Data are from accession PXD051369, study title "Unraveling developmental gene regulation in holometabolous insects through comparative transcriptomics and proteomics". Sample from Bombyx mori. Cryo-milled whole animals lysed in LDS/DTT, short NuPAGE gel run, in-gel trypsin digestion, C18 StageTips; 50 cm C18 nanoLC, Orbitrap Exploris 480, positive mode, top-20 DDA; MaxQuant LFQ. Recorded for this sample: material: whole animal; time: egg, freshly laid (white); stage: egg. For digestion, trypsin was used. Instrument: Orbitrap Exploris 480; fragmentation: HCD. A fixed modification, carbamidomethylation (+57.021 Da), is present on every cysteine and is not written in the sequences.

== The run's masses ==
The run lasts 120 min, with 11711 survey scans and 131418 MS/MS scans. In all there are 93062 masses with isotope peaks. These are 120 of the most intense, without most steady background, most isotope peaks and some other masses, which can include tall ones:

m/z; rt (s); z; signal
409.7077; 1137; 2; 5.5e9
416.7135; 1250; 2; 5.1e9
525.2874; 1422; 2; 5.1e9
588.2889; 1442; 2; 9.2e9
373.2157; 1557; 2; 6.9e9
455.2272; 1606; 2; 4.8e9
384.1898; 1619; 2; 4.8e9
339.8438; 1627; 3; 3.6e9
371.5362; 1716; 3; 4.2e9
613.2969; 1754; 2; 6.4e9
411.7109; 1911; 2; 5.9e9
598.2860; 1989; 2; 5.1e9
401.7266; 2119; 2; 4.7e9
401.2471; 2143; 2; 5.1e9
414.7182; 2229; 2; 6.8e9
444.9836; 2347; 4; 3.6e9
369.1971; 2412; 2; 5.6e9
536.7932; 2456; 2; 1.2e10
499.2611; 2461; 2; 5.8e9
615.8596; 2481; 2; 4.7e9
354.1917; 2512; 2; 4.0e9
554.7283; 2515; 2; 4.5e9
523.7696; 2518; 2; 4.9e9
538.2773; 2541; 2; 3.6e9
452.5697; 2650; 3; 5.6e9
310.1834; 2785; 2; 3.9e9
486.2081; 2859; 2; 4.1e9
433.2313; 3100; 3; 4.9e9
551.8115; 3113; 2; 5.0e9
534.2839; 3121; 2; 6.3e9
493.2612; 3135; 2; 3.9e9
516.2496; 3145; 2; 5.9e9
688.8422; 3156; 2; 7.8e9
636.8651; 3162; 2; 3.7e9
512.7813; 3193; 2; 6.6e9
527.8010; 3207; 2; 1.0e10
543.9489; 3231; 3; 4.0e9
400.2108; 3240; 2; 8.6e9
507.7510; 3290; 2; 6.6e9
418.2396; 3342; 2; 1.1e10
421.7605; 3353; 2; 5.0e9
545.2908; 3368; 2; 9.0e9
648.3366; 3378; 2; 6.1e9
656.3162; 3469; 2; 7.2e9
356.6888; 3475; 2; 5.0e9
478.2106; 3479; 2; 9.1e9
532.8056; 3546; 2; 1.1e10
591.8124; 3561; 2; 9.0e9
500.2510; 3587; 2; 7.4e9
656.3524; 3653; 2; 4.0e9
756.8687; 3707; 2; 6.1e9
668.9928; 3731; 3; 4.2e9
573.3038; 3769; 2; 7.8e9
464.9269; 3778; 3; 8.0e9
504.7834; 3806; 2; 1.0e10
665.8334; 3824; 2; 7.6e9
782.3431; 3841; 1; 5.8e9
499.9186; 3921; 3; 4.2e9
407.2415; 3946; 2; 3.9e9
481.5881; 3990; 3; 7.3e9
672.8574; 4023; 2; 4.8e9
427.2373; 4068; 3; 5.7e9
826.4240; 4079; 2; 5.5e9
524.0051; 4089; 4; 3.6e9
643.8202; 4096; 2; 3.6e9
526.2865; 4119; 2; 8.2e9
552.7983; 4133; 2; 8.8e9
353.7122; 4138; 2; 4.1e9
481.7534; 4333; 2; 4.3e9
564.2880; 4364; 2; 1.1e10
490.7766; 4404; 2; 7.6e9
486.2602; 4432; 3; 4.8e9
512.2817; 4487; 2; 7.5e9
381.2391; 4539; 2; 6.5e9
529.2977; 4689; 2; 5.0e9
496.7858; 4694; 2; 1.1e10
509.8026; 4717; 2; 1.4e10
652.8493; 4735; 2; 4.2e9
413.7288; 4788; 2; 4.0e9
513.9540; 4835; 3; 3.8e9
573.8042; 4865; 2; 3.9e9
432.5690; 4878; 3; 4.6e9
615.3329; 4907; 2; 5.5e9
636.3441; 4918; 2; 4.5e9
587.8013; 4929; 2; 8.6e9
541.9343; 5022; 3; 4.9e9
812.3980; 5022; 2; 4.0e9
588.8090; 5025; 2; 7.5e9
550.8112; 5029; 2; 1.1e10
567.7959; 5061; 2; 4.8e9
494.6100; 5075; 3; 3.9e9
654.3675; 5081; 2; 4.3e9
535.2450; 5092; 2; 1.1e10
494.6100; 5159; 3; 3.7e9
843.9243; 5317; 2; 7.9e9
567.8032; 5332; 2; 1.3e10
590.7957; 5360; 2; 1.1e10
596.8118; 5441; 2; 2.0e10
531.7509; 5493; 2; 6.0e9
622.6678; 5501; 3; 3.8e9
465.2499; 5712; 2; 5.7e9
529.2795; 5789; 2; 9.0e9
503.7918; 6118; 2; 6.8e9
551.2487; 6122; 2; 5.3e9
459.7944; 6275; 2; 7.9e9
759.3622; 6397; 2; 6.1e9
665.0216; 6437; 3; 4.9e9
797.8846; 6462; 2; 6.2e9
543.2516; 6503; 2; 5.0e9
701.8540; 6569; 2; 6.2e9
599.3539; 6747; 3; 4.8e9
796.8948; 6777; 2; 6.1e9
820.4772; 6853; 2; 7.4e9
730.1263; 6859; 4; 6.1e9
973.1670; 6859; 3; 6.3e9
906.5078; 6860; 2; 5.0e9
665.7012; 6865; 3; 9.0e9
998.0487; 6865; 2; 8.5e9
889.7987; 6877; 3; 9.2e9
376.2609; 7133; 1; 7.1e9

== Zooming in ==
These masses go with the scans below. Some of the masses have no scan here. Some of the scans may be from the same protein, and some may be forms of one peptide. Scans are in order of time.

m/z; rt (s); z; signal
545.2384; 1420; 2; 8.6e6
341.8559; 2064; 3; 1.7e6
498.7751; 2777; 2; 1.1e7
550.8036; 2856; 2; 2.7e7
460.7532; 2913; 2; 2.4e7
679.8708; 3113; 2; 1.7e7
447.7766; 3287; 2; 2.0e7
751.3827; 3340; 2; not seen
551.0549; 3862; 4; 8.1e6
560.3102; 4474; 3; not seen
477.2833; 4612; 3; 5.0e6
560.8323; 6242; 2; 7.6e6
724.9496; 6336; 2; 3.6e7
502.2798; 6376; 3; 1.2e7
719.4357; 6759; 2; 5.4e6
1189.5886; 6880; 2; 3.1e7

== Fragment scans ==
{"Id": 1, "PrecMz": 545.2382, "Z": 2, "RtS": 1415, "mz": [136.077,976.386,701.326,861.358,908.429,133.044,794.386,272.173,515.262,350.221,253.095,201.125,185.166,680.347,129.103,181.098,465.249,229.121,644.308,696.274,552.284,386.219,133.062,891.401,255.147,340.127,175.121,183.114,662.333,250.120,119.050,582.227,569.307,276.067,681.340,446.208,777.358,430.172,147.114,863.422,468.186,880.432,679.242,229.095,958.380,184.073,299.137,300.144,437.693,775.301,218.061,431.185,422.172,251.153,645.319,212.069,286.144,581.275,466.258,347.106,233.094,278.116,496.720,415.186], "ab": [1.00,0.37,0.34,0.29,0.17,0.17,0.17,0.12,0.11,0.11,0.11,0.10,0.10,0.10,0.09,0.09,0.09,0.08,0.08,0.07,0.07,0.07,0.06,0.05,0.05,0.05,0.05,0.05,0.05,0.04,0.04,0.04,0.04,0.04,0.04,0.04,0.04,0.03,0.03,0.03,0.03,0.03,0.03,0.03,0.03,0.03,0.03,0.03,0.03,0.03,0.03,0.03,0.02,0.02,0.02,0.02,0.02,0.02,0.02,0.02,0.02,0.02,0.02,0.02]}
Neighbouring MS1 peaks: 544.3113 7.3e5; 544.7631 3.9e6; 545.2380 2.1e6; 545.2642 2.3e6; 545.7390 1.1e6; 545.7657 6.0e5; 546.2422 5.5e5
Fragment annotation:
175.121 → y1 +R
272.173 → y2 +P
386.219 → y3 +N
515.262 → y4 +E
644.308 → y5 +E
701.326 → y6 +G
861.358 → y7 +C
431.185 → y7(2+)
976.386 → y8 +D
229.121 → b2 +ID
255.147 → y2-NH3
422.172 → y7-H2O(2+)
958.380 → y8-H2O
201.125 → a2
347.106 → internal-CGE
133.044 → imm(C(cam))
Best hit: IDCGEENPR
How sure: very high

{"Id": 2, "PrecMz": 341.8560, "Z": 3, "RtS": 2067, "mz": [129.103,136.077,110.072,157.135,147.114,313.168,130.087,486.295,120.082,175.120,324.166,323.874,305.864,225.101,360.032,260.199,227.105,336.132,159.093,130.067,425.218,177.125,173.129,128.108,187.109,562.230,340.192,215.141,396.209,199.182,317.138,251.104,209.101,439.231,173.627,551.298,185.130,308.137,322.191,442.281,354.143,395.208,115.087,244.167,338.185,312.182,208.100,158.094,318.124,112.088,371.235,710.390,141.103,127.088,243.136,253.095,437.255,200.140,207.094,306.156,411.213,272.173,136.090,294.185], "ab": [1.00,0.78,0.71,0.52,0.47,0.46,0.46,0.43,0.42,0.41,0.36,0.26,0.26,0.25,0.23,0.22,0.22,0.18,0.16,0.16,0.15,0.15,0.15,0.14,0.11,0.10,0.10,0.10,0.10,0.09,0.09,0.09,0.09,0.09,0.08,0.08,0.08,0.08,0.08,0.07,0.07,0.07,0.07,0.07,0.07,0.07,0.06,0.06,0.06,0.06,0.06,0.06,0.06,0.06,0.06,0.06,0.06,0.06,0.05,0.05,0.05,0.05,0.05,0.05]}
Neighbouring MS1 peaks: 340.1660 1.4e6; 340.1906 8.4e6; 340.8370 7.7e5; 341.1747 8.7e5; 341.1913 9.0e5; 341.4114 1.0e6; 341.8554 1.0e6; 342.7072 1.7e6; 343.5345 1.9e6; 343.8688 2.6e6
Fragment annotation:
147.114 → y1 +K
260.199 → y2 +L
486.295 → y4 +PE
312.182 → y5(2+) +H
710.390 → y6 +S
185.130 → b2 +AL
439.231 → b8(2+)
129.103 → y1-H2O
130.087 → y1-NH3
371.235 → y3-H2O
411.213 → y7-H2O(2+)
157.135 → a2
336.132 → internal-ESH-H2O
340.192 → internal-PEL
354.143 → internal-ESH
110.072 → imm(H)
Best hit: ALESHPELK
How sure: very high

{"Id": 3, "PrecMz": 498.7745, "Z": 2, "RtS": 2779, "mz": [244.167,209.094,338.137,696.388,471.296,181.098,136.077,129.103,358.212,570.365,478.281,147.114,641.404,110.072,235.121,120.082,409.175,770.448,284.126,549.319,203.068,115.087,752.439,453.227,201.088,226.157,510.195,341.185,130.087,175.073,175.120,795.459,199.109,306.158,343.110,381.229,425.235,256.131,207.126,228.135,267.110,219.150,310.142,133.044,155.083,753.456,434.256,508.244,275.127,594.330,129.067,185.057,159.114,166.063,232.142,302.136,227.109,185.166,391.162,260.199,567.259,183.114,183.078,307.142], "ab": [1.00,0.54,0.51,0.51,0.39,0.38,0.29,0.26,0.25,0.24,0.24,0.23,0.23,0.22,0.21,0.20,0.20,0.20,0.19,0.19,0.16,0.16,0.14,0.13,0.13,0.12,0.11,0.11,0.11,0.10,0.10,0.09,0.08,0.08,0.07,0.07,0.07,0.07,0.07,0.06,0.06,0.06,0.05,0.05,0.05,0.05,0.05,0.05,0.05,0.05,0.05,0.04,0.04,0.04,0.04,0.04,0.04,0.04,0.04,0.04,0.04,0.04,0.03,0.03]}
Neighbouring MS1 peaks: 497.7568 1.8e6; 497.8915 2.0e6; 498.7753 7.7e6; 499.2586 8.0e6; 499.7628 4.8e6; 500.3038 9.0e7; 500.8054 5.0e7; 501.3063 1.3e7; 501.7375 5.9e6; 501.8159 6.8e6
Fragment annotation:
147.114 → y1 +K
244.167 → y2 +P
358.212 → y3 +N
471.296 → y4 +L
570.365 → y5 +V
641.404 → y6 +A
770.448 → y7 +E
434.256 → y8(2+) +P
129.103 → y1-H2O
130.087 → y1-NH3
226.157 → y2-H2O
341.185 → y3-NH3
752.439 → y7-H2O
209.094 → b2-H2O
338.137 → b3-H2O
409.175 → b4-H2O
508.244 → b5-H2O
199.109 → a2
183.078 → internal-EA-H2O
201.088 → internal-EA
228.135 → internal-LN
Best hit: EPEAVLNPK
How sure: very high
Likely interfering peptide: DSVFAPHPK (2+, m/z 499.26): b2 203.068, b3 302.136, y3 381.229, y4 478.281, y5 549.319, y6 696.388, y7 795.459

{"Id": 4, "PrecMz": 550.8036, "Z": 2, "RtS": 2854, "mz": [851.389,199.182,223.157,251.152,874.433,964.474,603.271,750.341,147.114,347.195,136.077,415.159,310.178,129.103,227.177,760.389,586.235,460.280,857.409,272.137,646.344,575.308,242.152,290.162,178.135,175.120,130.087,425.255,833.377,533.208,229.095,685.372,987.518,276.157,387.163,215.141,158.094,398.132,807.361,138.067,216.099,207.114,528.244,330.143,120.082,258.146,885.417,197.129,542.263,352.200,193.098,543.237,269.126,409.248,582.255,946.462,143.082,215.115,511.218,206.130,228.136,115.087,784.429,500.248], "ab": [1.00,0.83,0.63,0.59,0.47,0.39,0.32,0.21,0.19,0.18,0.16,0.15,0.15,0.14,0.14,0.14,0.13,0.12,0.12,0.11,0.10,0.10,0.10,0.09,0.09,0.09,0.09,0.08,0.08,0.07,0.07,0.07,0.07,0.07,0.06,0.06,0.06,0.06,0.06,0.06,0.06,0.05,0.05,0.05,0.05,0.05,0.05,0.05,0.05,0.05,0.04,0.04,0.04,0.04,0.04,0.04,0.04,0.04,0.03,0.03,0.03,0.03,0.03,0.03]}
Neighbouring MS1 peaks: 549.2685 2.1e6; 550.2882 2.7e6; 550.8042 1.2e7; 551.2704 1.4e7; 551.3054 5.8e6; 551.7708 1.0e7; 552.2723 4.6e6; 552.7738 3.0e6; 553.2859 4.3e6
Fragment annotation:
147.114 → y1 +K
276.157 → y2 +E
347.195 → y3 +A
460.280 → y4 +I
575.308 → y5 +D
646.344 → y6 +A
760.389 → y7 +N
874.433 → y8 +N
987.518 → y9 +I
227.177 → b2 +LI
129.103 → y1-H2O
130.087 → y1-NH3
258.146 → y2-H2O
857.409 → y8-NH3
199.182 → a2
415.159 → internal-NNAD
Best hit: LINNADIAEK
How sure: very high
Likely interfering peptide: HLTFPGNCR (2+, m/z 551.27): y1 175.120, b2 251.152, b3 352.200, y5 603.271, y6 750.341, y7 851.389, y8 964.474

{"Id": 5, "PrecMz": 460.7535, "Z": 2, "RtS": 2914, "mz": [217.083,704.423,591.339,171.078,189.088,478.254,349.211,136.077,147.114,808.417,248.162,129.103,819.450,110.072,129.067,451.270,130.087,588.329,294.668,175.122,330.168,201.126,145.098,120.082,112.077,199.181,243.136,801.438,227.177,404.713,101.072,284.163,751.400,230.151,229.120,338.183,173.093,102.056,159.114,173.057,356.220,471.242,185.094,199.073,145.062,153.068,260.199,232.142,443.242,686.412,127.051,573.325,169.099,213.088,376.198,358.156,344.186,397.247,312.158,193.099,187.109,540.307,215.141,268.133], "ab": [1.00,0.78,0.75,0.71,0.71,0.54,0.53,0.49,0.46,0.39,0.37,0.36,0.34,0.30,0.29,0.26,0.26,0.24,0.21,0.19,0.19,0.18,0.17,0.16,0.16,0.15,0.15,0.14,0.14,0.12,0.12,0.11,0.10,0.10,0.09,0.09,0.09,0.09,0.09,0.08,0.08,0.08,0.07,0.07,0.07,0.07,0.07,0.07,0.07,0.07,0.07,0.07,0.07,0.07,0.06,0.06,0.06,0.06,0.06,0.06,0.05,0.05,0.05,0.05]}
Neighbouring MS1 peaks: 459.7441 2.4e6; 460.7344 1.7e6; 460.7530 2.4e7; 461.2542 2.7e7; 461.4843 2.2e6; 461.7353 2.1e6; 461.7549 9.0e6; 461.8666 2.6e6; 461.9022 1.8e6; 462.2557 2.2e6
Fragment annotation:
147.114 → y1 +K
248.162 → y2 +T
349.211 → y3 +T
478.254 → y4 +E
591.339 → y5 +L
704.423 → y6 +L
819.450 → y7 +D
217.083 → b2 +TD
330.168 → b3 +L
129.103 → y1-H2O
130.087 → y1-NH3
230.151 → y2-H2O
573.325 → y5-H2O
686.412 → y6-H2O
801.438 → y7-H2O
199.073 → b2-H2O
312.158 → b3-H2O
189.088 → a2
199.181 → internal-LL-CO
201.126 → internal-DL-CO
215.141 → internal-LE-CO
227.177 → internal-LL
229.120 → internal-DL
243.136 → internal-LE
344.186 → internal-LET
356.220 → internal-LLE
102.056 → imm(E)
Best hit: TDLLETTK
How sure: very high

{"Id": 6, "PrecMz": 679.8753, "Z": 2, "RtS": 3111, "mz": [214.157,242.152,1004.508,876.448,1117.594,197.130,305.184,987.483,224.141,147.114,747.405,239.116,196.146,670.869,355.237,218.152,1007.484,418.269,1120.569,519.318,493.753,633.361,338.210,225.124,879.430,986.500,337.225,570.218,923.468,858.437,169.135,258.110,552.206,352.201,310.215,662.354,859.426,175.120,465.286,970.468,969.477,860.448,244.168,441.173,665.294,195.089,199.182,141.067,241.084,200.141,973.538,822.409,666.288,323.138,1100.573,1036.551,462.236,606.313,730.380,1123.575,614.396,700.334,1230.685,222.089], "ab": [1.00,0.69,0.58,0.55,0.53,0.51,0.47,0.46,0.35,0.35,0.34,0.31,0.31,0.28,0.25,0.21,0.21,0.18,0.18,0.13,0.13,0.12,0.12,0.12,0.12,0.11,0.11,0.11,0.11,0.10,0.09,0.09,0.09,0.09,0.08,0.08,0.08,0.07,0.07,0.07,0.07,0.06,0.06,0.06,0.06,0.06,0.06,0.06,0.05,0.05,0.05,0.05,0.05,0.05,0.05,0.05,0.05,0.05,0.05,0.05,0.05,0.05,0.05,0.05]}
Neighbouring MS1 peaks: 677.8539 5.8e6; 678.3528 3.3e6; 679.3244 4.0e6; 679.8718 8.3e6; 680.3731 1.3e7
Fragment annotation:
147.114 → y1 +K
218.152 → y2 +A
305.184 → y3 +S
418.269 → y4 +L
519.318 → y5 +T
633.361 → y6 +N
747.405 → y7 +N
876.448 → y8 +E
1004.508 → y9 +Q
1117.594 → y10 +I
1230.685 → y11 +L
242.152 → b2 +QL
355.237 → b3 +I
200.141 → y2-H2O
730.380 → y7-NH3
858.437 → y8-H2O
859.426 → y8-NH3
986.500 → y9-H2O
987.483 → y9-NH3
493.753 → y9-H2O(2+)
1100.573 → y10-NH3
224.141 → b2-H2O
225.124 → b2-NH3
337.225 → b3-H2O
338.210 → b3-NH3
465.286 → b4-H2O
923.468 → b8-H2O
1036.551 → b9-H2O
1123.575 → b10-H2O
214.157 → a2
670.869 → precursor-H2O(2+)
258.110 → internal-QE
Best hit: QLIQENNTLSAK
How sure: high

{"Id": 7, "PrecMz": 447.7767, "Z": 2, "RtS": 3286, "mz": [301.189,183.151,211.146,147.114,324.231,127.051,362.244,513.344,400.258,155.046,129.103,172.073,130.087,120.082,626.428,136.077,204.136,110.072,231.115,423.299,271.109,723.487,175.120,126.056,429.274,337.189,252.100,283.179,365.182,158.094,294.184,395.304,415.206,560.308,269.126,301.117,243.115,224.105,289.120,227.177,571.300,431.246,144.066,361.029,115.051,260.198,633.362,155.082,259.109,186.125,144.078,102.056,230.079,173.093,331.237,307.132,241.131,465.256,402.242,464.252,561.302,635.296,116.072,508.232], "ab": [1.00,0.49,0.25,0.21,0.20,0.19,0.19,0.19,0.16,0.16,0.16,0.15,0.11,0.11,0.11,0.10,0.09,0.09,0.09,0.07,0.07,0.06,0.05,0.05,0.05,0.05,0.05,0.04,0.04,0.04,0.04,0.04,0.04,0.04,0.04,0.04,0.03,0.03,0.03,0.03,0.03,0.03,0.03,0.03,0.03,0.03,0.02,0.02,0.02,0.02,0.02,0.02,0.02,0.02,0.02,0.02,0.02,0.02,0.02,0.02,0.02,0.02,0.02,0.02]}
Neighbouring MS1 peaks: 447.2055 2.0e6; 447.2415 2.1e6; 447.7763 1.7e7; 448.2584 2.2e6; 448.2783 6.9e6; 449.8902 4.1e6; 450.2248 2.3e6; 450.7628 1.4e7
Fragment annotation:
147.114 → y1 +K
204.136 → y2 +G
301.189 → y3 +P
400.258 → y4 +V
513.344 → y5 +I
626.428 → y6 +I
723.487 → y7 +P
362.244 → y7(2+)
172.073 → b2 +GN
269.126 → b3 +P
129.103 → y1-H2O
130.087 → y1-NH3
186.125 → y2-H2O
283.179 → y3-H2O
155.046 → b2-NH3
252.100 → b3-NH3
365.182 → b4-NH3
144.078 → a2
241.131 → a3
155.082 → internal-PG
183.151 → internal-PI-CO
211.146 → internal-PI
227.177 → internal-II
324.231 → internal-PII
423.299 → internal-PIIV
Best hit: GNPIIVPGK
How sure: very high

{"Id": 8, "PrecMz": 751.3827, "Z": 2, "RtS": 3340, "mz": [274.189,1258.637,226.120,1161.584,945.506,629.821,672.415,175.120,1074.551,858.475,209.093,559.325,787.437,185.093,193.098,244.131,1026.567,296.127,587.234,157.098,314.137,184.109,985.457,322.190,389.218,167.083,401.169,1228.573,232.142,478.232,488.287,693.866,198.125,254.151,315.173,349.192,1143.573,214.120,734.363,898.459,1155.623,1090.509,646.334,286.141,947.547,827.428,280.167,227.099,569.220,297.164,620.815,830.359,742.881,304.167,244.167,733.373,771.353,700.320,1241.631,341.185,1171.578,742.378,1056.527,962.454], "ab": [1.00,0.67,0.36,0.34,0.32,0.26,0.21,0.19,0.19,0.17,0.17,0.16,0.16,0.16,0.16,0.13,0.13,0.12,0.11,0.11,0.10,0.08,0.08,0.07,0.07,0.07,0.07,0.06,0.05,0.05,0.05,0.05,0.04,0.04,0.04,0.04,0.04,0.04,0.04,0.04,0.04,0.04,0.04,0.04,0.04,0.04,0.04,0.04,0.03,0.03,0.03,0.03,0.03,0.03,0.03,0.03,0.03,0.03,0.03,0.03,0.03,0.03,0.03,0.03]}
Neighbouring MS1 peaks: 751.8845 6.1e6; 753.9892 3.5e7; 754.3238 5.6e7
Fragment annotation:
175.120 → y1 +R
274.189 → y2 +V
389.218 → y3 +D
488.287 → y4 +V
559.325 → y5 +A
672.415 → y6 +I
787.437 → y7 +D
858.475 → y8 +A
945.506 → y9 +S
1074.551 → y10 +E
1161.584 → y11 +S
1258.637 → y12 +P
629.821 → y12(2+)
693.866 → y13(2+) +K
244.131 → b2 +DK
341.185 → b3 +P
830.359 → b8
1228.573 → b12
1143.573 → y11-H2O
620.815 → y12-H2O(2+)
226.120 → b2-H2O
742.378 → precursor-H2O(2+)
157.098 → internal-PS-CO
167.083 → internal-PS-H2O
185.093 → internal-PS
286.141 → internal-AVD
296.127 → internal-PSE-H2O
314.137 → internal-PSE
401.169 → internal-PSES
587.234 → internal-PSESAD
742.881 → precursor-H2O(2+) iso1
Best hit: DKPSESADIAVDVR
How sure: very high

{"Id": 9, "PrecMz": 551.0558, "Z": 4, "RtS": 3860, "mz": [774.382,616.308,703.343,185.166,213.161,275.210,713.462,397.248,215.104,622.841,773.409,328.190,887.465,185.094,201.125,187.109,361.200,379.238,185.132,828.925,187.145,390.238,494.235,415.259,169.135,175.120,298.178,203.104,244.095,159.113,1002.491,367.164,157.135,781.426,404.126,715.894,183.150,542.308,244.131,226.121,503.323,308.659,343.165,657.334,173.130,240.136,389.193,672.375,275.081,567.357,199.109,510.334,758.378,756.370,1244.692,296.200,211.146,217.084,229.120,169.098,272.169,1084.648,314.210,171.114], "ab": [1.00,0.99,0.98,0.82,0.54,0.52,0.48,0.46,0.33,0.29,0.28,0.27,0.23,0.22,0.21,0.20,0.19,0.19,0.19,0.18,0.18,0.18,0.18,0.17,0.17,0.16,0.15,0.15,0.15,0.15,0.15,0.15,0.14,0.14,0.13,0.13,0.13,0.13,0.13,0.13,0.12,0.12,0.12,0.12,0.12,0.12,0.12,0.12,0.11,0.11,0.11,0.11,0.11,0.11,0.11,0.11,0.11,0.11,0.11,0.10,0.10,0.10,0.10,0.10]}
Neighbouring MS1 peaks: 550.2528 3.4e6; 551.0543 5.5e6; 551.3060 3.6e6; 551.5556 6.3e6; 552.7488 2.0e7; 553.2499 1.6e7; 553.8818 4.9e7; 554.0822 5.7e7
Fragment annotation:
275.210 → y2 +KK
390.238 → y3 +D
503.323 → y4 +I
713.462 → y6 +PI
1084.648 → y9 +NEK
622.841 → y10(2+) +C
672.375 → y11(2+) +V
715.894 → y12(2+) +S
773.409 → y13(2+) +D
213.161 → b2 +IV
314.210 → b3 +T
415.259 → b4 +T
187.109 → y3-NH3(2+)
828.925 → y14-NH3(2+)
296.200 → b3-H2O
397.248 → b4-H2O
510.334 → b5-H2O
185.166 → a2
404.126 → internal-CNE
567.357 → internal-PIIDK
Best hit: IVTTIQDSVCNEKPIIDKK
How sure: very high

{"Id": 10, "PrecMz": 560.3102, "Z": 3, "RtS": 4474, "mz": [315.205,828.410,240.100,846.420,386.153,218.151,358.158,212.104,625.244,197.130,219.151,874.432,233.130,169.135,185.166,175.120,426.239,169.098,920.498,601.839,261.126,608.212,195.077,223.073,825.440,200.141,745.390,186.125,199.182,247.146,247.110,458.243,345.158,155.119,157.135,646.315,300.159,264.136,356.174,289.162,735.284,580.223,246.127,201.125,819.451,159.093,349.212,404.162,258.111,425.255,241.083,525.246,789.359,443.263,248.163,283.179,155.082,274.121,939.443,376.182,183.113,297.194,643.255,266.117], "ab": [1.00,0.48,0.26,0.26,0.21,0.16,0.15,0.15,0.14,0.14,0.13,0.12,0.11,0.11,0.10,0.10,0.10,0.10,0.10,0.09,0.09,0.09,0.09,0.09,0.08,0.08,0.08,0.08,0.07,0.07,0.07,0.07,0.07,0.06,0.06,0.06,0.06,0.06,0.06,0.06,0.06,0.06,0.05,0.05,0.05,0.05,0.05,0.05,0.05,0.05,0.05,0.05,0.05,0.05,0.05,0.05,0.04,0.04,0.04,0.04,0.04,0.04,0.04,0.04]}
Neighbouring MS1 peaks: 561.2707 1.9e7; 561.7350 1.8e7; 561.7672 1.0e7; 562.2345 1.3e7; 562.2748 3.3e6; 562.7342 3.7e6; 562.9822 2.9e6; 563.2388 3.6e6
Fragment annotation:
248.163 → y2 +TK
349.212 → y3 +T
819.451 → y7
920.498 → y8 +T
601.839 → y11(2+) +PGK
274.121 → b2-H2O
345.158 → b3-H2O
458.243 → b4-H2O
264.136 → a2
Best hit: QYAIPGKTDLLETTK at M+1
How sure: moderate

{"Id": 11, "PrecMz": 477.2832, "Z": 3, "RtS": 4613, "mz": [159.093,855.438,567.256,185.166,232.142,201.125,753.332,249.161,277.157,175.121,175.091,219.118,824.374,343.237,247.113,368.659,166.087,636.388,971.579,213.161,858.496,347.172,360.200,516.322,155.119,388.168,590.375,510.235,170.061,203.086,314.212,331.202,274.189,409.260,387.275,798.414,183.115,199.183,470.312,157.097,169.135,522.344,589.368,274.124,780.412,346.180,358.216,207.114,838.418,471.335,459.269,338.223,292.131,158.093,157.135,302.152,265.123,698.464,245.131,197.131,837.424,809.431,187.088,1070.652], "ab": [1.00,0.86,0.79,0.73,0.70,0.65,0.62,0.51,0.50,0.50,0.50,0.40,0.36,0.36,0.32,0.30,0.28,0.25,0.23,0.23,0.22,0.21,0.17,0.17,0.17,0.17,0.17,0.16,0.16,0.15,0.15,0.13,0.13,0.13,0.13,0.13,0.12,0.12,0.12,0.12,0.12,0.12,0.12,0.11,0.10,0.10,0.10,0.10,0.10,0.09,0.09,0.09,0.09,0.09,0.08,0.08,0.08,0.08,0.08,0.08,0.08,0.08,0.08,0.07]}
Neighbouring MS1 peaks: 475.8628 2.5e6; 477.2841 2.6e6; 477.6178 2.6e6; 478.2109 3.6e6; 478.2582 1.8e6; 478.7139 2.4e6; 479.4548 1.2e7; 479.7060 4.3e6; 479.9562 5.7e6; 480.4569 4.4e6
Fragment annotation:
343.237 → y3 +PVK
471.335 → y4 +K
698.464 → y6 +NL
858.496 → y7 +C
971.579 → y8 +L
1070.652 → y9 +V
213.161 → b2 +IV
360.200 → b3 +M[+15.9949]
459.269 → b4 +V
185.166 → a2
Best hit: IVM[+15.9949]VLCNLKPVK
How sure: high

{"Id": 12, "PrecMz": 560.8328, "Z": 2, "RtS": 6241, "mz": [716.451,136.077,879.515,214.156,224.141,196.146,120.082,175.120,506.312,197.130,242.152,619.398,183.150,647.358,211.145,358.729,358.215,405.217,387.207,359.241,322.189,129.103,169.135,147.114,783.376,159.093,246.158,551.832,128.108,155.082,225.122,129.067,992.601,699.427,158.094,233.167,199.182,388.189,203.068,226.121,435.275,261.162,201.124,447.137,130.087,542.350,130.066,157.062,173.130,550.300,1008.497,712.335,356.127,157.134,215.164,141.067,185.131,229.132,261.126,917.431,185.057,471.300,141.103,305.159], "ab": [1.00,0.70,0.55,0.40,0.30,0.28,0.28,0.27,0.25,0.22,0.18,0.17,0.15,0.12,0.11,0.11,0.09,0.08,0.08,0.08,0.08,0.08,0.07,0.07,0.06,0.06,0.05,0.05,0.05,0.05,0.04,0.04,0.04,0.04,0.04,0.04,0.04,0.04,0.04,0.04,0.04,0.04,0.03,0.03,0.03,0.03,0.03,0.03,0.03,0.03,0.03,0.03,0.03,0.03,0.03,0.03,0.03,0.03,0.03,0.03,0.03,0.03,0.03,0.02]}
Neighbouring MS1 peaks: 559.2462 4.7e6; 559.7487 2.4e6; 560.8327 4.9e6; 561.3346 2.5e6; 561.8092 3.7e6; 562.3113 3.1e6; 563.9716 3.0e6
Fragment annotation:
175.120 → y1 +R
246.158 → y2 +A
359.241 → y3 +I
506.312 → y4 +F
619.398 → y5 +L
716.451 → y6 +P
358.729 → y6(2+)
879.515 → y7 +Y
992.601 → y8 +L
242.152 → b2 +QL
405.217 → b3 +Y
158.094 → y1-NH3
229.132 → y2-NH3
699.427 → y6-NH3
224.141 → b2-H2O
225.122 → b2-NH3
387.207 → b3-H2O
388.189 → b3-NH3
214.156 → a2
551.832 → precursor-H2O(2+)
157.134 → internal-IA-CO
183.150 → internal-PL-CO
185.131 → internal-IA
211.145 → internal-PL
233.167 → internal-LF-CO
261.126 → internal-YP
261.162 → internal-LF
358.215 → internal-PLF
471.300 → internal-PLFI
120.082 → imm(F)
136.077 → imm(Y)
Best hit: QLYPLFIAR
How sure: very high

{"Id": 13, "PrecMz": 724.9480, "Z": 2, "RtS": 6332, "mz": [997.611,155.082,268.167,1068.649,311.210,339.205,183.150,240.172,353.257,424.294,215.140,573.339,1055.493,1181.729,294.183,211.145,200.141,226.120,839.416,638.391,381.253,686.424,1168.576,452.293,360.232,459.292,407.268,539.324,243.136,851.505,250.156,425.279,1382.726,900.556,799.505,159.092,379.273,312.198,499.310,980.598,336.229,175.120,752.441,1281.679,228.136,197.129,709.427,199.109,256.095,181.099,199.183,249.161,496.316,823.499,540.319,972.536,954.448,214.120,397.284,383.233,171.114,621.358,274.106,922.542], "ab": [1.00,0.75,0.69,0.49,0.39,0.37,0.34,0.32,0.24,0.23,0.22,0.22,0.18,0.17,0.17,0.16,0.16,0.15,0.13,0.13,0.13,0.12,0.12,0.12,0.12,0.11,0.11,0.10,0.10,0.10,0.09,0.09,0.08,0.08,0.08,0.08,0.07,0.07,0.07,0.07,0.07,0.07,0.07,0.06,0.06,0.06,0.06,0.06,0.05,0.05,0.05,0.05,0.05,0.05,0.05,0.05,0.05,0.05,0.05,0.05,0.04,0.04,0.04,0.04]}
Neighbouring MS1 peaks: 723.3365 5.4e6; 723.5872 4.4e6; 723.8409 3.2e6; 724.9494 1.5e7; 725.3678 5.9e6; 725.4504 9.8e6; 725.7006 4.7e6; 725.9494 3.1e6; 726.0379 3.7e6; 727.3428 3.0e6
Fragment annotation:
459.292 → y4
573.339 → y5 +N
686.424 → y6 +I
799.505 → y7 +L
900.556 → y8 +T
997.611 → y9 +P
499.310 → y9(2+)
1068.649 → y10 +A
1181.729 → y11 +I
155.082 → b2 +GP
268.167 → b3 +I
381.253 → b4 +I
452.293 → b5 +A
250.156 → b3-H2O
240.172 → a3
353.257 → a4
424.294 → a5
171.114 → internal-PT-CO
181.099 → internal-PT-H2O
183.150 → internal-PI-CO
197.129 → internal-TL-H2O
199.109 → internal-PT
200.141 → internal-IN-CO
211.145 → internal-PI
214.120 → internal-NV
215.140 → internal-TL
228.136 → internal-IN
383.233 → internal-IAPT
425.279 → internal-PTLI
539.324 → internal-PTLIN
638.391 → internal-PTLINV
Best hit: GPIIAPTLINVNVK
How sure: very high
Likely interfering peptide: LEGSELYTLITDHNELGGGR (3+, m/z 725.37): y1 175.120, b2 243.136, y8 839.416, y9 954.448, y10 1055.493, y11 1168.576

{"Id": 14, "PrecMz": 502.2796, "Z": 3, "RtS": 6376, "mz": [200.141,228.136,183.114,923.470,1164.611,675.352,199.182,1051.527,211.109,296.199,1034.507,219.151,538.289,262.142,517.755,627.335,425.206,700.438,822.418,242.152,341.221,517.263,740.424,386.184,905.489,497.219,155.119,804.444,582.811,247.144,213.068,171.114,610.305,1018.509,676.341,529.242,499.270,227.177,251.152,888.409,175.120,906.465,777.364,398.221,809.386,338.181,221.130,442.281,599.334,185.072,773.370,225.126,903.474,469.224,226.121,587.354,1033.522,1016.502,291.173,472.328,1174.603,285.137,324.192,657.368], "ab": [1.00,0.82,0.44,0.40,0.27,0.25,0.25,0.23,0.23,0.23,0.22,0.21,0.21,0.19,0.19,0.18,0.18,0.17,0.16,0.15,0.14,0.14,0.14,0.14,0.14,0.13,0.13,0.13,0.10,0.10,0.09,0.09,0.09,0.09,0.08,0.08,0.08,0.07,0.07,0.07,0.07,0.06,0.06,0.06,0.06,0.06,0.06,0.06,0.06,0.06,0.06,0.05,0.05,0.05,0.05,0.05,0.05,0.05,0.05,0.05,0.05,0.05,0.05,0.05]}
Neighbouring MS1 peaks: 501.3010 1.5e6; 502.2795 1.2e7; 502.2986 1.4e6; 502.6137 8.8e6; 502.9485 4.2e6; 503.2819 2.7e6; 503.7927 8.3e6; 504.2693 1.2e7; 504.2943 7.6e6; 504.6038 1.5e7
Fragment annotation:
262.142 → y2 +DK
425.206 → y3 +Y
538.289 → y4 +L
675.352 → y5 +H
338.181 → y5(2+)
822.418 → y6 +F
923.470 → y7 +T
1051.527 → y8 +Q
1164.611 → y9 +L
582.811 → y9(2+)
228.136 → b2 +IN
341.221 → b3 +I
1033.522 → y8-H2O
1034.507 → y8-NH3
517.263 → y8-H2O(2+)
517.755 → y8-NH3(2+)
211.109 → b2-NH3
324.192 → b3-NH3
200.141 → a2
199.182 → internal-IL-CO
227.177 → internal-IL
242.152 → internal-LQ
251.152 → internal-HL
285.137 → internal-FH
386.184 → internal-TFH
398.221 → internal-FHL
499.270 → internal-TFHL
529.242 → internal-HLYD
Best hit: INILQTFHLYDK
How sure: very high

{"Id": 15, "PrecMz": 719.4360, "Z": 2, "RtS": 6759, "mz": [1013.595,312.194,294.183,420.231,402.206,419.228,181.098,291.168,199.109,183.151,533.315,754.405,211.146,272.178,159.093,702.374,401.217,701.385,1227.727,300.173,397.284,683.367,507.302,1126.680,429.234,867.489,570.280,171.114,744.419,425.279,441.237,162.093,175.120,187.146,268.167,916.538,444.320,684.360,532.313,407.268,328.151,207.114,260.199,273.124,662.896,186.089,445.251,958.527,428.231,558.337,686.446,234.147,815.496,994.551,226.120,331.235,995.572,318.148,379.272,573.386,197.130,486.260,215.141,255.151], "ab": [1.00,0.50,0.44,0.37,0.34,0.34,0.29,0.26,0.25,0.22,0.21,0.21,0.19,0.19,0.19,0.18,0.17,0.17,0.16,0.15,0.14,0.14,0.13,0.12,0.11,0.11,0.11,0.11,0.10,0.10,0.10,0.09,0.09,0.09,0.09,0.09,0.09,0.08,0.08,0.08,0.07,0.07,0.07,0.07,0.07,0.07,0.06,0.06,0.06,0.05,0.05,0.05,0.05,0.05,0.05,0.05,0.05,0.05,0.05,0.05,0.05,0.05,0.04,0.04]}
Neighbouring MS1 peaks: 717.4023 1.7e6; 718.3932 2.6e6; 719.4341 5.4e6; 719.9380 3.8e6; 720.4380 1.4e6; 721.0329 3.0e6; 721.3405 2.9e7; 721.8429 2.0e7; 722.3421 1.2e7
Fragment annotation:
260.199 → y2 +IK
331.235 → y3 +A
444.320 → y4 +L
686.446 → y6 +IE
815.496 → y7 +E
916.538 → y8 +T
1013.595 → y9 +P
507.302 → y9(2+)
1126.680 → y10 +L
1227.727 → y11 +T
662.896 → y12(2+) +P
211.146 → b2 +LP
312.194 → b3 +T
425.279 → b4 +L
994.551 → b9
294.183 → b3-H2O
407.268 → b4-H2O
183.151 → a2
397.284 → a4
328.151 → internal-PTE
441.237 → internal-LPTE
570.280 → internal-PTEIE
683.367 → internal-PTEIEL
Best hit: LPTLPTEIELAIK
How sure: very high

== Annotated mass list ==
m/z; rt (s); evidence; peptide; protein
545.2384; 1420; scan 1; IDCGEENPR; Endothelial-monocyte activating polypeptide II (Q2F6A4)
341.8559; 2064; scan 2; ALESHPELK; Ran-GTPase activating protein 1 C-terminal domain-containing protein (A0A8R1WH66)
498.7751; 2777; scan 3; EPEAVLNPK; Endothelial-monocyte activating polypeptide II (Q2F6A4)
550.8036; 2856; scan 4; LINNADIAEK; Endothelial-monocyte activating polypeptide II (Q2F6A4)
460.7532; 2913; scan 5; TDLLETTK; Endothelial-monocyte activating polypeptide II (Q2F6A4)
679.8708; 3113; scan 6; QLIQENNTLSAK; Endothelial-monocyte activating polypeptide II (Q2F6A4)
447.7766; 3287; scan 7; GNPIIVPGK; Endothelial-monocyte activating polypeptide II (Q2F6A4)
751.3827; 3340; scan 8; DKPSESADIAVDVR; Endothelial-monocyte activating polypeptide II (Q2F6A4)
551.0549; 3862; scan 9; IVTTIQDSVCNEKPIIDKK; Endothelial-monocyte activating polypeptide II (Q2F6A4)
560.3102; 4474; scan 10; QYAIPGKTDLLETTK at M+1 (uncertain); Endothelial-monocyte activating polypeptide II (Q2F6A4), if the peptide is right
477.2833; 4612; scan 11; IVM[+15.9949]VLCNLKPVK; Endothelial-monocyte activating polypeptide II (Q2F6A4)
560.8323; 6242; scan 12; QLYPLFIAR; Ran-GTPase activating protein 1 C-terminal domain-containing protein (A0A8R1WH66)
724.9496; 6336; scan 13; GPIIAPTLINVNVK; Endothelial-monocyte activating polypeptide II (Q2F6A4)
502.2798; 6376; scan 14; INILQTFHLYDK; Endoplasmic reticulum resident protein 29 (A0A8R1WIC2)
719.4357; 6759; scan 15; LPTLPTEIELAIK; Ran-GTPase activating protein 1 C-terminal domain-containing protein (A0A8R1WH66)
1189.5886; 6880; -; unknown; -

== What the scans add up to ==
- Scans 1, 3, 4, 5, 6, 7, 8, 9, 11 and 13: 10 peptides of Endothelial-monocyte activating polypeptide II (692809, Q2F6A4). These scans cover residues 19-28, 51-62, 88-114, 127-140, 166-174, 193-204, 246-254 and 277-299 of its 299 residues. Scan 10 may belong here too.
- Scans 2, 12 and 15: 3 peptides of Ran-GTPase activating protein 1 C-terminal domain-containing protein (A0A8R1WH66). These scans cover residues 72-80, 479-487 and 550-562 of its 571 residues.